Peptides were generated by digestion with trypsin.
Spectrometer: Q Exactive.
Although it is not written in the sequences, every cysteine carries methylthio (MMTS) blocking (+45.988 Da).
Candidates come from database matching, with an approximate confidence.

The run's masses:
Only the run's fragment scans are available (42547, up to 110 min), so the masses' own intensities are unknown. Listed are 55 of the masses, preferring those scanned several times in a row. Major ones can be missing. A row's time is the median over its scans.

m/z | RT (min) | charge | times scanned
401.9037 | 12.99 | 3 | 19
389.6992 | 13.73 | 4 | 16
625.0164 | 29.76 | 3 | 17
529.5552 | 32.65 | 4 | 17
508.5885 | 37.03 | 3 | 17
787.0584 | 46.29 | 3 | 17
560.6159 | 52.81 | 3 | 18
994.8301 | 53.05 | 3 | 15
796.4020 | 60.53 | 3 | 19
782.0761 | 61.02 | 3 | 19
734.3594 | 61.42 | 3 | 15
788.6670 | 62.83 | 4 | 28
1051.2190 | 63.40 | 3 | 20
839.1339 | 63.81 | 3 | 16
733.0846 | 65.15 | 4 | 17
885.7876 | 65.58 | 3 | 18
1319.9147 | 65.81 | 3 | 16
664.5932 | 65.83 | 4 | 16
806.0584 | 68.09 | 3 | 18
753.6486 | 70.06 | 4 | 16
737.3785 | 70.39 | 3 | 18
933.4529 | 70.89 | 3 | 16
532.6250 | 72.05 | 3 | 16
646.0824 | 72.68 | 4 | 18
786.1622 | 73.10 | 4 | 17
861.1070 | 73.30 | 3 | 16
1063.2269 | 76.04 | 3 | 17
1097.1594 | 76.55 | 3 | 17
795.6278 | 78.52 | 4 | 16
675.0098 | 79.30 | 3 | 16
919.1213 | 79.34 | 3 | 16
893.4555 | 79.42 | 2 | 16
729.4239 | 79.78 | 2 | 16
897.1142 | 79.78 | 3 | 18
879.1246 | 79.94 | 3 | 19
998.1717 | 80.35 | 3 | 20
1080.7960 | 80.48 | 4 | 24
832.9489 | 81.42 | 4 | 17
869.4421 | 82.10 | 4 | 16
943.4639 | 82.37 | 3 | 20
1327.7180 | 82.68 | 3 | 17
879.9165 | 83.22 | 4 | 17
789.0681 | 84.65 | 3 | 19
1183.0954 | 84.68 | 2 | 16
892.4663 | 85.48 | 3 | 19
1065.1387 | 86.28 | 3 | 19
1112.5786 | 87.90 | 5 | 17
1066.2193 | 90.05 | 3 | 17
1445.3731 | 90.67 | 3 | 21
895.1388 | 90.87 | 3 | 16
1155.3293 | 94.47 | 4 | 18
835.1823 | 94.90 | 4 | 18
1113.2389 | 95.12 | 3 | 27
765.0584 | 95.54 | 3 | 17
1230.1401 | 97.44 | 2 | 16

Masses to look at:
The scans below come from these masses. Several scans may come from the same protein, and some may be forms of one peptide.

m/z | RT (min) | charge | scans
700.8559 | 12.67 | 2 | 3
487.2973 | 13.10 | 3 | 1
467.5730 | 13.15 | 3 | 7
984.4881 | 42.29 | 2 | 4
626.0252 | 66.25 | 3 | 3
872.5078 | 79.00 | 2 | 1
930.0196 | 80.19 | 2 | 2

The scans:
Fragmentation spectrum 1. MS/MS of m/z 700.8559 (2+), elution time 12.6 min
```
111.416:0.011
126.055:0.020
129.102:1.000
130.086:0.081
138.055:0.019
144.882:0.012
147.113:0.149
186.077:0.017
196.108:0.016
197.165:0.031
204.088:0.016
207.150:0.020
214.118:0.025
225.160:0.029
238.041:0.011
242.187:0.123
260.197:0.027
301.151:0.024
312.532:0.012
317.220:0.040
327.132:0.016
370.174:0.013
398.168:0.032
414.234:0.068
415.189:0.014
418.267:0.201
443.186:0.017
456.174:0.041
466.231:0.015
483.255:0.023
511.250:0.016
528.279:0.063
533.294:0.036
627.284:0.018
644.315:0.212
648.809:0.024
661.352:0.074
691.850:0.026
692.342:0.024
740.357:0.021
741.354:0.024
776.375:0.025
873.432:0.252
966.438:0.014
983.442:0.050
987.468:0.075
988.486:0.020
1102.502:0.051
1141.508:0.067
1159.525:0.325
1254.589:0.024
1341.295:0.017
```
Putative peptide: LKGDNPDQDTGIK
P(correct): 0.99
Fragment matches:
```
111.416:0.011 = unknown
126.055:0.020 = unknown
129.102:1.000 = y1-H2O
130.086:0.081 = y1-NH3
138.055:0.019 = unknown
144.882:0.012 = unknown
147.113:0.149 = y1
186.077:0.017 = unknown
196.108:0.016 = unknown
197.165:0.031 = unknown
204.088:0.016 = unknown
207.150:0.020 = unknown
214.118:0.025 = unknown
225.160:0.029 = b2-NH3
238.041:0.011 = unknown
242.187:0.123 = b2
260.197:0.027 = y2
301.151:0.024 = KGD internal
312.532:0.012 = unknown
317.220:0.040 = y3
327.132:0.016 = DNP internal
370.174:0.013 = unknown
398.168:0.032 = unknown
414.234:0.068 = b4
415.189:0.014 = unknown
418.267:0.201 = y4
443.186:0.017 = unknown
456.174:0.041 = PDQD internal
466.231:0.015 = unknown
483.255:0.023 = unknown
511.250:0.016 = b5-NH3
528.279:0.063 = b5
533.294:0.036 = y5
627.284:0.018 = unknown
644.315:0.212 = y12++
648.809:0.024 = unknown
661.352:0.074 = y6
691.850:0.026 = parent-H2O++
692.342:0.024 = parent-NH3++
740.357:0.021 = b7
741.354:0.024 = unknown
776.375:0.025 = y7
873.432:0.252 = y8
966.438:0.014 = unknown
983.442:0.050 = b9
987.468:0.075 = y9
988.486:0.020 = unknown
1102.502:0.051 = y10
1141.508:0.067 = b11
1159.525:0.325 = y11
1254.589:0.024 = b12
1341.295:0.017 = unknown
```

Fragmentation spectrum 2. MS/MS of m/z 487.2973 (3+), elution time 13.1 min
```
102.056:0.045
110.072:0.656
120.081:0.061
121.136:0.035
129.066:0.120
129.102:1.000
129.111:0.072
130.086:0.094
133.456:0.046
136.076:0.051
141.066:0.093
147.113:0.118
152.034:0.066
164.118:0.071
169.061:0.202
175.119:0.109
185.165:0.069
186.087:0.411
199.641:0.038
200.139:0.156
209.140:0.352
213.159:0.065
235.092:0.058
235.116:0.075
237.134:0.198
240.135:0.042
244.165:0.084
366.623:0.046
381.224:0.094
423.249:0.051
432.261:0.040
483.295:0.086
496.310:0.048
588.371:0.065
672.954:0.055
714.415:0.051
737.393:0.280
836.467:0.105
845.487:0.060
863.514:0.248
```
Putative peptide: GQVLAKPGSIKPHK
P(correct): 0.90
Fragment matches:
```
102.056:0.045 = unknown
110.072:0.656 = immonium H
120.081:0.061 = unknown
121.136:0.035 = unknown
129.066:0.120 = unknown
129.102:1.000 = y1-H2O
129.111:0.072 = unknown
130.086:0.094 = y1-NH3
133.456:0.046 = unknown
136.076:0.051 = unknown
141.066:0.093 = unknown
147.113:0.118 = y1
152.034:0.066 = unknown
164.118:0.071 = unknown
169.061:0.202 = b2-NH3
175.119:0.109 = unknown
185.165:0.069 = unknown
186.087:0.411 = b2
199.641:0.038 = unknown
200.139:0.156 = unknown
209.140:0.352 = unknown
213.159:0.065 = unknown
235.092:0.058 = unknown
235.116:0.075 = unknown
237.134:0.198 = unknown
240.135:0.042 = unknown
244.165:0.084 = unknown
366.623:0.046 = unknown
381.224:0.094 = y3
423.249:0.051 = y8-H2O++
432.261:0.040 = y8++
483.295:0.086 = PGSIK internal
496.310:0.048 = y9++
588.371:0.065 = y11++
672.954:0.055 = unknown
714.415:0.051 = unknown
737.393:0.280 = unknown
836.467:0.105 = unknown
845.487:0.060 = y8-H2O
863.514:0.248 = y8
```

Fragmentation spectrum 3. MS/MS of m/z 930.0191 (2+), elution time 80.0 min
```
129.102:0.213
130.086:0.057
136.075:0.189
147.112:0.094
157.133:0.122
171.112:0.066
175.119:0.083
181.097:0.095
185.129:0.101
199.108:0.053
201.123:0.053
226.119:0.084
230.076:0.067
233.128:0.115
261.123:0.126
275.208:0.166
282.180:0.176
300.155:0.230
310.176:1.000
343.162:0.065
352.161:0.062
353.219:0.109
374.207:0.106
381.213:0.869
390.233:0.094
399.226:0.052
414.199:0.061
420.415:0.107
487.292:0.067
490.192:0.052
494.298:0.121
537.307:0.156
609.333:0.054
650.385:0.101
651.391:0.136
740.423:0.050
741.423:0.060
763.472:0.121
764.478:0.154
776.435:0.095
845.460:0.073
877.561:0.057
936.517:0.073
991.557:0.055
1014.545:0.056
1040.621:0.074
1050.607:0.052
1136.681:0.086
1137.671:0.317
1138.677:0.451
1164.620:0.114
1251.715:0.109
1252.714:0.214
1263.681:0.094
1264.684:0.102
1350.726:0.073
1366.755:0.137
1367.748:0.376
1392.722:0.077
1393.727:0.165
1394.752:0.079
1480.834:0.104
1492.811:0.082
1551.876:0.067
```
Putative peptide: [Gln->pyro-Glu]-QVVALDNPYILLFDKK
P(correct): 0.99
Fragment matches:
```
129.102:0.213 = y1-H2O
130.086:0.057 = y1-NH3
136.075:0.189 = immonium Y
147.112:0.094 = y1
157.133:0.122 = unknown
171.112:0.066 = unknown
175.119:0.083 = unknown
181.097:0.095 = unknown
185.129:0.101 = unknown
199.108:0.053 = unknown
201.123:0.053 = unknown
226.119:0.084 = unknown
230.076:0.067 = unknown
233.128:0.115 = unknown
261.123:0.126 = unknown
275.208:0.166 = y2
282.180:0.176 = a3
300.155:0.230 = ALD internal
310.176:1.000 = b3
343.162:0.065 = LDN internal
352.161:0.062 = unknown
353.219:0.109 = a4
374.207:0.106 = PYI internal
381.213:0.869 = b4
390.233:0.094 = y3
399.226:0.052 = VALD internal
414.199:0.061 = ALDN internal
420.415:0.107 = unknown
487.292:0.067 = PYIL internal
490.192:0.052 = DNPY internal
494.298:0.121 = b5
537.307:0.156 = y4
609.333:0.054 = b6
650.385:0.101 = y5
651.391:0.136 = unknown
740.423:0.050 = unknown
741.423:0.060 = unknown
763.472:0.121 = y6
764.478:0.154 = unknown
776.435:0.095 = unknown
845.460:0.073 = unknown
877.561:0.057 = unknown
936.517:0.073 = unknown
991.557:0.055 = unknown
1014.545:0.056 = unknown
1040.621:0.074 = unknown
1050.607:0.052 = unknown
1136.681:0.086 = y9
1137.671:0.317 = unknown
1138.677:0.451 = unknown
1164.620:0.114 = unknown
1251.715:0.109 = unknown
1252.714:0.214 = unknown
1263.681:0.094 = unknown
1264.684:0.102 = unknown
1350.726:0.073 = unknown
1366.755:0.137 = unknown
1367.748:0.376 = unknown
1392.722:0.077 = unknown
1393.727:0.165 = unknown
1394.752:0.079 = unknown
1480.834:0.104 = unknown
1492.811:0.082 = unknown
1551.876:0.067 = unknown
```

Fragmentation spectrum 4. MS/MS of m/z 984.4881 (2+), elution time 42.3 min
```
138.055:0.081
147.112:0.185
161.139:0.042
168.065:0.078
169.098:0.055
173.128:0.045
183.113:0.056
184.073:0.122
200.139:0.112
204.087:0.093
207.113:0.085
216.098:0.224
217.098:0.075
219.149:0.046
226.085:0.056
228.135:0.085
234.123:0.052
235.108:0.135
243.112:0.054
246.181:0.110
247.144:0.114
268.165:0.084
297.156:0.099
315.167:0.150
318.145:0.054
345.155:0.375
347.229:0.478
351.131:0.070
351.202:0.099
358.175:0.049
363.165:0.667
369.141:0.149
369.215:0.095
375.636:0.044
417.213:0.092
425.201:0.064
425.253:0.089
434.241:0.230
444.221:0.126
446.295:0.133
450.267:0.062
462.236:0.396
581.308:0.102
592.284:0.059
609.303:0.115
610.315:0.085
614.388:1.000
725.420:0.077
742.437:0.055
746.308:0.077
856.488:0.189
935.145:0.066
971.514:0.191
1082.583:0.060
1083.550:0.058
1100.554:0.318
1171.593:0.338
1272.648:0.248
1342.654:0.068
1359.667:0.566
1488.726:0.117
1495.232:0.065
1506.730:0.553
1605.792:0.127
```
Putative peptide: FSQVFSTAEDNQPAVTVK
P(correct): 0.99
Fragment matches:
```
138.055:0.081 = unknown
147.112:0.185 = y1
161.139:0.042 = unknown
168.065:0.078 = unknown
169.098:0.055 = PA internal
173.128:0.045 = unknown
183.113:0.056 = unknown
184.073:0.122 = unknown
200.139:0.112 = QV-CO internal
204.087:0.093 = unknown
207.113:0.085 = a2
216.098:0.224 = SQ internal
217.098:0.075 = b2-H2O
219.149:0.046 = VF-CO internal
226.085:0.056 = unknown
228.135:0.085 = QV internal
234.123:0.052 = unknown
235.108:0.135 = b2
243.112:0.054 = unknown
246.181:0.110 = y2
247.144:0.114 = VF internal
268.165:0.084 = PAV internal
297.156:0.099 = QPA internal
315.167:0.150 = SQV internal
318.145:0.054 = unknown
345.155:0.375 = b3-H2O
347.229:0.478 = y3
351.131:0.070 = unknown
351.202:0.099 = unknown
358.175:0.049 = unknown
363.165:0.667 = b3
369.141:0.149 = unknown
369.215:0.095 = PAVT internal
375.636:0.044 = unknown
417.213:0.092 = unknown
425.201:0.064 = unknown
425.253:0.089 = unknown
434.241:0.230 = a4
444.221:0.126 = b4-H2O
446.295:0.133 = y4
450.267:0.062 = unknown
462.236:0.396 = b4
581.308:0.102 = a5
592.284:0.059 = b5-NH3
609.303:0.115 = b5
610.315:0.085 = unknown
614.388:1.000 = y6
725.420:0.077 = y7-NH3
742.437:0.055 = y7
746.308:0.077 = unknown
856.488:0.189 = y8
935.145:0.066 = unknown
971.514:0.191 = y9
1082.583:0.060 = unknown
1083.550:0.058 = unknown
1100.554:0.318 = y10
1171.593:0.338 = y11
1272.648:0.248 = y12
1342.654:0.068 = y13-NH3
1359.667:0.566 = y13
1488.726:0.117 = y14-H2O
1495.232:0.065 = unknown
1506.730:0.553 = y14
1605.792:0.127 = y15
```

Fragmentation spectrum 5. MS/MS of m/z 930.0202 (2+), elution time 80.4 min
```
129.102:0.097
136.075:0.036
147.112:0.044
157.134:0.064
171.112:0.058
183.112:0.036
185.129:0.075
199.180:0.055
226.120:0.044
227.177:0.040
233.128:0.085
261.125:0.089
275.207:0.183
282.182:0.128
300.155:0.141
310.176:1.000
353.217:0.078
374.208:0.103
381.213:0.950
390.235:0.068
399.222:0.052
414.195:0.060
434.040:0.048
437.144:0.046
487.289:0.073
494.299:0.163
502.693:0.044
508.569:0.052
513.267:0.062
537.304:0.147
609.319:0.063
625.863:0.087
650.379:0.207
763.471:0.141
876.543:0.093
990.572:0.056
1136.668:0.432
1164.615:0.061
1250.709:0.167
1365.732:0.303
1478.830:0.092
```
The same precursor as scan 3 and at about the same time. The peaks in common include that scan's b6, y1, y2, y3, y4, y5, y6 and y9.
Putative peptide: [Gln->pyro-Glu]-QVVALDNPYILLFDKK
P(correct): 0.99
Fragment matches:
```
129.102:0.097 = y1-H2O
136.075:0.036 = immonium Y
147.112:0.044 = y1
157.134:0.064 = AL-CO internal
171.112:0.058 = VA internal
183.112:0.036 = a2
185.129:0.075 = AL internal
199.180:0.055 = IL-CO internal
226.120:0.044 = unknown
227.177:0.040 = IL internal
233.128:0.085 = PY-CO internal
261.125:0.089 = PY internal
275.207:0.183 = y2
282.182:0.128 = a3
300.155:0.141 = ALD internal
310.176:1.000 = b3
353.217:0.078 = a4
374.208:0.103 = PYI internal
381.213:0.950 = b4
390.235:0.068 = y3
399.222:0.052 = VALD internal
414.195:0.060 = ALDN internal
434.040:0.048 = unknown
437.144:0.046 = unknown
487.289:0.073 = PYIL internal
494.299:0.163 = b5
502.693:0.044 = unknown
508.569:0.052 = unknown
513.267:0.062 = unknown
537.304:0.147 = y4
609.319:0.063 = b6
625.863:0.087 = y10++
650.379:0.207 = y5
763.471:0.141 = y6
876.543:0.093 = y7
990.572:0.056 = unknown
1136.668:0.432 = y9
1164.615:0.061 = unknown
1250.709:0.167 = y10
1365.732:0.303 = y11
1478.830:0.092 = y12
```

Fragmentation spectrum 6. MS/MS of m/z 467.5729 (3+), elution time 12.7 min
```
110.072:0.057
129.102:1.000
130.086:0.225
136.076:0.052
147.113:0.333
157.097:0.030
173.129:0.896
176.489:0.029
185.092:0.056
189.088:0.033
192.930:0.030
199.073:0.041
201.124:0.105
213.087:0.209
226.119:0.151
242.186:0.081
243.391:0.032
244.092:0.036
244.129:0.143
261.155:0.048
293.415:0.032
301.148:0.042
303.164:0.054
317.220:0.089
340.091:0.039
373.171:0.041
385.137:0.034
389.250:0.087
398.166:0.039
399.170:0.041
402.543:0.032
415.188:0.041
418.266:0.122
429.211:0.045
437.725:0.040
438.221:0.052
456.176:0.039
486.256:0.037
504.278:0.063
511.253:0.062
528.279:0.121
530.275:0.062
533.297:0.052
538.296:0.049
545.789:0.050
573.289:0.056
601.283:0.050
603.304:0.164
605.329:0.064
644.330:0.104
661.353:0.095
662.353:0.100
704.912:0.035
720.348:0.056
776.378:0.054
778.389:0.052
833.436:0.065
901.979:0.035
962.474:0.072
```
The same neutral mass as scan 1, at another charge and at about the same time. Shared peaks include scan 1's b2, b5, y1, y3, y4, y5, y6 and y7.
Putative peptide: LKGDNPDQDTGIK
P(correct): 0.99
Fragment matches:
```
110.072:0.057 = unknown
129.102:1.000 = y1-H2O
130.086:0.225 = y1-NH3
136.076:0.052 = unknown
147.113:0.333 = y1
157.097:0.030 = unknown
173.129:0.896 = unknown
176.489:0.029 = unknown
185.092:0.056 = unknown
189.088:0.033 = unknown
192.930:0.030 = unknown
199.073:0.041 = unknown
201.124:0.105 = y4-NH3++
213.087:0.209 = unknown
226.119:0.151 = unknown
242.186:0.081 = b2
243.391:0.032 = unknown
244.092:0.036 = unknown
244.129:0.143 = unknown
261.155:0.048 = unknown
293.415:0.032 = unknown
301.148:0.042 = unknown
303.164:0.054 = unknown
317.220:0.089 = y3
340.091:0.039 = unknown
373.171:0.041 = unknown
385.137:0.034 = unknown
389.250:0.087 = unknown
398.166:0.039 = unknown
399.170:0.041 = unknown
402.543:0.032 = unknown
415.188:0.041 = unknown
418.266:0.122 = y4
429.211:0.045 = unknown
437.725:0.040 = unknown
438.221:0.052 = unknown
456.176:0.039 = PDQD internal
486.256:0.037 = unknown
504.278:0.063 = unknown
511.253:0.062 = b5-NH3
528.279:0.121 = b5
530.275:0.062 = unknown
533.297:0.052 = y5
538.296:0.049 = unknown
545.789:0.050 = unknown
573.289:0.056 = unknown
601.283:0.050 = unknown
603.304:0.164 = unknown
605.329:0.064 = unknown
644.330:0.104 = y6-NH3
661.353:0.095 = y6
662.353:0.100 = unknown
704.912:0.035 = unknown
720.348:0.056 = unknown
776.378:0.054 = y7
778.389:0.052 = unknown
833.436:0.065 = unknown
901.979:0.035 = unknown
962.474:0.072 = unknown
```

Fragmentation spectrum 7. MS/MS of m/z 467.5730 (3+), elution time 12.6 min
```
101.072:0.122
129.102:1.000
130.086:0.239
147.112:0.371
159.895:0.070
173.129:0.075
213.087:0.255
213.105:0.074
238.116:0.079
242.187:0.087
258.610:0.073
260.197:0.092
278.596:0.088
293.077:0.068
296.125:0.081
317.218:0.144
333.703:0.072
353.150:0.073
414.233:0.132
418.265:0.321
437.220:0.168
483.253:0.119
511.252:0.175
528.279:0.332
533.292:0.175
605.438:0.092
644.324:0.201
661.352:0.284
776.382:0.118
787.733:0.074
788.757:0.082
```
The same neutral mass as scan 1, in a different charge state and at about the same time. The peaks in common include that scan's y1, y2, y3, y4, y5, y6, y7 and y12++.
Putative peptide: LKGDNPDQDTGIK
P(correct): 0.99
Fragment matches:
```
101.072:0.122 = immonium Q
129.102:1.000 = y1-H2O
130.086:0.239 = y1-NH3
147.112:0.371 = y1
159.895:0.070 = unknown
173.129:0.075 = unknown
213.087:0.255 = PD internal
213.105:0.074 = unknown
238.116:0.079 = unknown
242.187:0.087 = b2
258.610:0.073 = unknown
260.197:0.092 = y2
278.596:0.088 = unknown
293.077:0.068 = unknown
296.125:0.081 = unknown
317.218:0.144 = y3
333.703:0.072 = unknown
353.150:0.073 = unknown
414.233:0.132 = b4
418.265:0.321 = y4
437.220:0.168 = y8++
483.253:0.119 = unknown
511.252:0.175 = b5-NH3
528.279:0.332 = b5
533.292:0.175 = y5
605.438:0.092 = unknown
644.324:0.201 = y12++
661.352:0.284 = y6
776.382:0.118 = y7
787.733:0.074 = unknown
788.757:0.082 = unknown
```

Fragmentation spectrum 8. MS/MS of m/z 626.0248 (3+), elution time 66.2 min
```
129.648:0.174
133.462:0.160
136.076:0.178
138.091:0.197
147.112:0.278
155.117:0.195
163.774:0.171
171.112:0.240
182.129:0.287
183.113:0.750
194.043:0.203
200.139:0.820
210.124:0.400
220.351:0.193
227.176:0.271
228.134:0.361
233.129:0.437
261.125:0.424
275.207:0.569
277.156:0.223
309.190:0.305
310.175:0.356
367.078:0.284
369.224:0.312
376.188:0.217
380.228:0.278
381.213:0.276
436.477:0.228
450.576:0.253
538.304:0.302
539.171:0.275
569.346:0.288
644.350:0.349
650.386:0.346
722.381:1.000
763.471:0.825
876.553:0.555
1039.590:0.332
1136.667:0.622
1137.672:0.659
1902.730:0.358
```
Relative to scan 5, the neutral mass is about 17.03 Da heavier. The peaks in common include that scan's y1, y2, y5, y6, y7 and y9.
Putative peptide: QVVALDNPYILLFDKK
P(correct): 0.90
Fragment matches:
```
129.648:0.174 = unknown
133.462:0.160 = unknown
136.076:0.178 = immonium Y
138.091:0.197 = unknown
147.112:0.278 = y1
155.117:0.195 = unknown
163.774:0.171 = unknown
171.112:0.240 = VA internal
182.129:0.287 = unknown
183.113:0.750 = unknown
194.043:0.203 = unknown
200.139:0.820 = a2
210.124:0.400 = b2-H2O
220.351:0.193 = unknown
227.176:0.271 = IL internal
228.134:0.361 = b2
233.129:0.437 = PY-CO internal
261.125:0.424 = PY internal
275.207:0.569 = y2
277.156:0.223 = YI internal
309.190:0.305 = b3-H2O
310.175:0.356 = b3-NH3
367.078:0.284 = unknown
369.224:0.312 = unknown
376.188:0.217 = LFD internal
380.228:0.278 = b4-H2O
381.213:0.276 = b4-NH3
436.477:0.228 = unknown
450.576:0.253 = unknown
538.304:0.302 = unknown
539.171:0.275 = unknown
569.346:0.288 = unknown
644.350:0.349 = unknown
650.386:0.346 = y5
722.381:1.000 = b7-H2O
763.471:0.825 = y6
876.553:0.555 = y7
1039.590:0.332 = unknown
1136.667:0.622 = y9
1137.672:0.659 = y9 13C
1902.730:0.358 = unknown
```

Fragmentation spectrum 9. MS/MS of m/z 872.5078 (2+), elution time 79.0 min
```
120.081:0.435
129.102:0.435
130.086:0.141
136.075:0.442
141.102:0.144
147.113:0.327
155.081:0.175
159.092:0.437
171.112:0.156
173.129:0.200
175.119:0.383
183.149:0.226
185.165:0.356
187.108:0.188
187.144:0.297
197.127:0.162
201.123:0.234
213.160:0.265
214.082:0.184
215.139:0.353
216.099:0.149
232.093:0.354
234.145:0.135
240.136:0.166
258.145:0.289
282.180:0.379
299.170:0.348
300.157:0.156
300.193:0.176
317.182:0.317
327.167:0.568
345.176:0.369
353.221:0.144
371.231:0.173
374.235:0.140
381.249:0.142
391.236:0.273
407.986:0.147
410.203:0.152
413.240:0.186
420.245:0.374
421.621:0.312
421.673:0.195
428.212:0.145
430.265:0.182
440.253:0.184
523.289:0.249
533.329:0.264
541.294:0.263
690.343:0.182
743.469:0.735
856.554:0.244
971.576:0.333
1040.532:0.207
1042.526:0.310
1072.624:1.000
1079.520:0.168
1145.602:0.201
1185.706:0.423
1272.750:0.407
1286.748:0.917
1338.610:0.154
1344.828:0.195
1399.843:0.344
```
Putative peptide: SGSILTLTDLPLLSVSK
P(correct): 0.99
Fragment matches:
```
120.081:0.435 = unknown
129.102:0.435 = y1-H2O
130.086:0.141 = y1-NH3
136.075:0.442 = unknown
141.102:0.144 = unknown
147.113:0.327 = y1
155.081:0.175 = unknown
159.092:0.437 = unknown
171.112:0.156 = unknown
173.129:0.200 = unknown
175.119:0.383 = unknown
183.149:0.226 = unknown
185.165:0.356 = unknown
187.108:0.188 = unknown
187.144:0.297 = unknown
197.127:0.162 = unknown
201.123:0.234 = unknown
213.160:0.265 = unknown
214.082:0.184 = b3-H2O
215.139:0.353 = unknown
216.099:0.149 = unknown
232.093:0.354 = b3
234.145:0.135 = y2
240.136:0.166 = GSI-H2O internal
258.145:0.289 = GSI internal
282.180:0.379 = LSV-H2O internal
299.170:0.348 = unknown
300.157:0.156 = unknown
300.193:0.176 = LSV internal
317.182:0.317 = a4
327.167:0.568 = b4-H2O
345.176:0.369 = b4
353.221:0.144 = unknown
371.231:0.173 = GSIL internal
374.235:0.140 = unknown
381.249:0.142 = unknown
391.236:0.273 = unknown
407.986:0.147 = unknown
410.203:0.152 = unknown
413.240:0.186 = unknown
420.245:0.374 = y4
421.621:0.312 = unknown
421.673:0.195 = unknown
428.212:0.145 = unknown
430.265:0.182 = unknown
440.253:0.184 = b5-H2O
523.289:0.249 = unknown
533.329:0.264 = y5
541.294:0.263 = b6-H2O
690.343:0.182 = unknown
743.469:0.735 = y7
856.554:0.244 = y8
971.576:0.333 = y9
1040.532:0.207 = unknown
1042.526:0.310 = unknown
1072.624:1.000 = y10
1079.520:0.168 = unknown
1145.602:0.201 = unknown
1185.706:0.423 = y11
1272.750:0.407 = unknown
1286.748:0.917 = y12
1338.610:0.154 = unknown
1344.828:0.195 = unknown
1399.843:0.344 = y13
```

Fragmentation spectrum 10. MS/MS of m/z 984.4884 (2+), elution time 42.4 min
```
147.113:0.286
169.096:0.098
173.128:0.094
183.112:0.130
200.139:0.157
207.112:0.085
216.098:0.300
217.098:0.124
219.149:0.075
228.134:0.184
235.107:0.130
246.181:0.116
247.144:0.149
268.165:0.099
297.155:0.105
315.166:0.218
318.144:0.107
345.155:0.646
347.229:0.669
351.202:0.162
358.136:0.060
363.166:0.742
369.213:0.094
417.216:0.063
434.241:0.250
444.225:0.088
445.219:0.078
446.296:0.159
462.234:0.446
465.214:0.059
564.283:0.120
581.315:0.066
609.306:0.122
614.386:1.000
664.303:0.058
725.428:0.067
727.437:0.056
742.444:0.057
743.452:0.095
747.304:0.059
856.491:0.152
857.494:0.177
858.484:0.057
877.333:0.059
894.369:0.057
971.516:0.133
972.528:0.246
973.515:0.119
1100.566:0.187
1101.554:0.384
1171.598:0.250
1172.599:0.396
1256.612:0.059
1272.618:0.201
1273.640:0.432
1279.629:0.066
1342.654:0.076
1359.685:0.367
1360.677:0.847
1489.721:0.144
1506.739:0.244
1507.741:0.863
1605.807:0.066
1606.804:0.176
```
The same precursor as scan 4 and at about the same time. Shared peaks include scan 4's y7, y8, y9, y10, y11, y13, y14 and y15.
Putative peptide: FSQVFSTAEDNQPAVTVK
P(correct): 0.99
Fragment matches:
```
147.113:0.286 = y1
169.096:0.098 = PA internal
173.128:0.094 = unknown
183.112:0.130 = unknown
200.139:0.157 = QV-CO internal
207.112:0.085 = a2
216.098:0.300 = SQ internal
217.098:0.124 = b2-H2O
219.149:0.075 = VF-CO internal
228.134:0.184 = QV internal
235.107:0.130 = b2
246.181:0.116 = y2
247.144:0.149 = VF internal
268.165:0.099 = PAV internal
297.155:0.105 = QPA internal
315.166:0.218 = SQV internal
318.144:0.107 = unknown
345.155:0.646 = b3-H2O
347.229:0.669 = y3
351.202:0.162 = unknown
358.136:0.060 = DNQ internal
363.166:0.742 = b3
369.213:0.094 = PAVT internal
417.216:0.063 = unknown
434.241:0.250 = a4
444.225:0.088 = b4-H2O
445.219:0.078 = unknown
446.296:0.159 = y4
462.234:0.446 = b4
465.214:0.059 = unknown
564.283:0.120 = unknown
581.315:0.066 = unknown
609.306:0.122 = b5
614.386:1.000 = y6
664.303:0.058 = unknown
725.428:0.067 = unknown
727.437:0.056 = unknown
742.444:0.057 = y7
743.452:0.095 = unknown
747.304:0.059 = unknown
856.491:0.152 = y8
857.494:0.177 = unknown
858.484:0.057 = unknown
877.333:0.059 = unknown
894.369:0.057 = unknown
971.516:0.133 = y9
972.528:0.246 = unknown
973.515:0.119 = unknown
1100.566:0.187 = y10
1101.554:0.384 = unknown
1171.598:0.250 = y11
1172.599:0.396 = unknown
1256.612:0.059 = unknown
1272.618:0.201 = unknown
1273.640:0.432 = unknown
1279.629:0.066 = unknown
1342.654:0.076 = y13-NH3
1359.685:0.367 = y13
1360.677:0.847 = unknown
1489.721:0.144 = y14-NH3
1506.739:0.244 = y14
1507.741:0.863 = unknown
1605.807:0.066 = y15
1606.804:0.176 = unknown
```

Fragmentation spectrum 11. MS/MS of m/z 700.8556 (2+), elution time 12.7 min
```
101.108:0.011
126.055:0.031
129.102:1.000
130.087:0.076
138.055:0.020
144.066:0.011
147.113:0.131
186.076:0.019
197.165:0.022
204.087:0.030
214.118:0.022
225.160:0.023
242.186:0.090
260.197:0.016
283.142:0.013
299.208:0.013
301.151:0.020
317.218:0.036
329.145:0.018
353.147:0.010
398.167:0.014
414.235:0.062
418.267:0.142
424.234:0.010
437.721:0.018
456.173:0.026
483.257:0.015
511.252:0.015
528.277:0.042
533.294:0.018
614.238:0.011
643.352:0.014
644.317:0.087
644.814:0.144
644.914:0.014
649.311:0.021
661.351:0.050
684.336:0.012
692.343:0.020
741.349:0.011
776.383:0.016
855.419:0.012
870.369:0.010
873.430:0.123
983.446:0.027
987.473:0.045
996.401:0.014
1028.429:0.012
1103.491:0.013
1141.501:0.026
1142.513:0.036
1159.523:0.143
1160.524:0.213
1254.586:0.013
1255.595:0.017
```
The same neutral mass as scan 6, at another charge and at about the same time. Shared peaks include that scan's b2, b5, y1, y3, y4, y5, y6 and y7.
Putative peptide: LKGDNPDQDTGIK
P(correct): 0.99
Fragment matches:
```
101.108:0.011 = immonium K
126.055:0.031 = unknown
129.102:1.000 = y1-H2O
130.087:0.076 = y1-NH3
138.055:0.020 = unknown
144.066:0.011 = unknown
147.113:0.131 = y1
186.076:0.019 = unknown
197.165:0.022 = unknown
204.087:0.030 = unknown
214.118:0.022 = unknown
225.160:0.023 = b2-NH3
242.186:0.090 = b2
260.197:0.016 = y2
283.142:0.013 = unknown
299.208:0.013 = b3
301.151:0.020 = KGD internal
317.218:0.036 = y3
329.145:0.018 = unknown
353.147:0.010 = unknown
398.167:0.014 = unknown
414.235:0.062 = b4
418.267:0.142 = y4
424.234:0.010 = unknown
437.721:0.018 = unknown
456.173:0.026 = PDQD internal
483.257:0.015 = unknown
511.252:0.015 = b5-NH3
528.277:0.042 = b5
533.294:0.018 = y5
614.238:0.011 = PDQDTG internal
643.352:0.014 = unknown
644.317:0.087 = y12++
644.814:0.144 = unknown
644.914:0.014 = unknown
649.311:0.021 = unknown
661.351:0.050 = y6
684.336:0.012 = unknown
692.343:0.020 = parent-NH3++
741.349:0.011 = unknown
776.383:0.016 = y7
855.419:0.012 = y8-H2O
870.369:0.010 = unknown
873.430:0.123 = y8
983.446:0.027 = b9
987.473:0.045 = y9
996.401:0.014 = unknown
1028.429:0.012 = unknown
1103.491:0.013 = unknown
1141.501:0.026 = unknown
1142.513:0.036 = unknown
1159.523:0.143 = y11
1160.524:0.213 = unknown
1254.586:0.013 = b12
1255.595:0.017 = b12 13C
```

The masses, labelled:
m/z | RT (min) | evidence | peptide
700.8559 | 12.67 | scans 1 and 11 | LKGDNPDQDTGIK
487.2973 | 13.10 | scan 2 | GQVLAKPGSIKPHK
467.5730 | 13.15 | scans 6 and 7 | LKGDNPDQDTGIK
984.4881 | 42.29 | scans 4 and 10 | FSQVFSTAEDNQPAVTVK
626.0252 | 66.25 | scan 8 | QVVALDNPYILLFDKK
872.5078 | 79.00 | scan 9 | SGSILTLTDLPLLSVSK
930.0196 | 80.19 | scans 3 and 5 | [Gln->pyro-Glu]-QVVALDNPYILLFDKK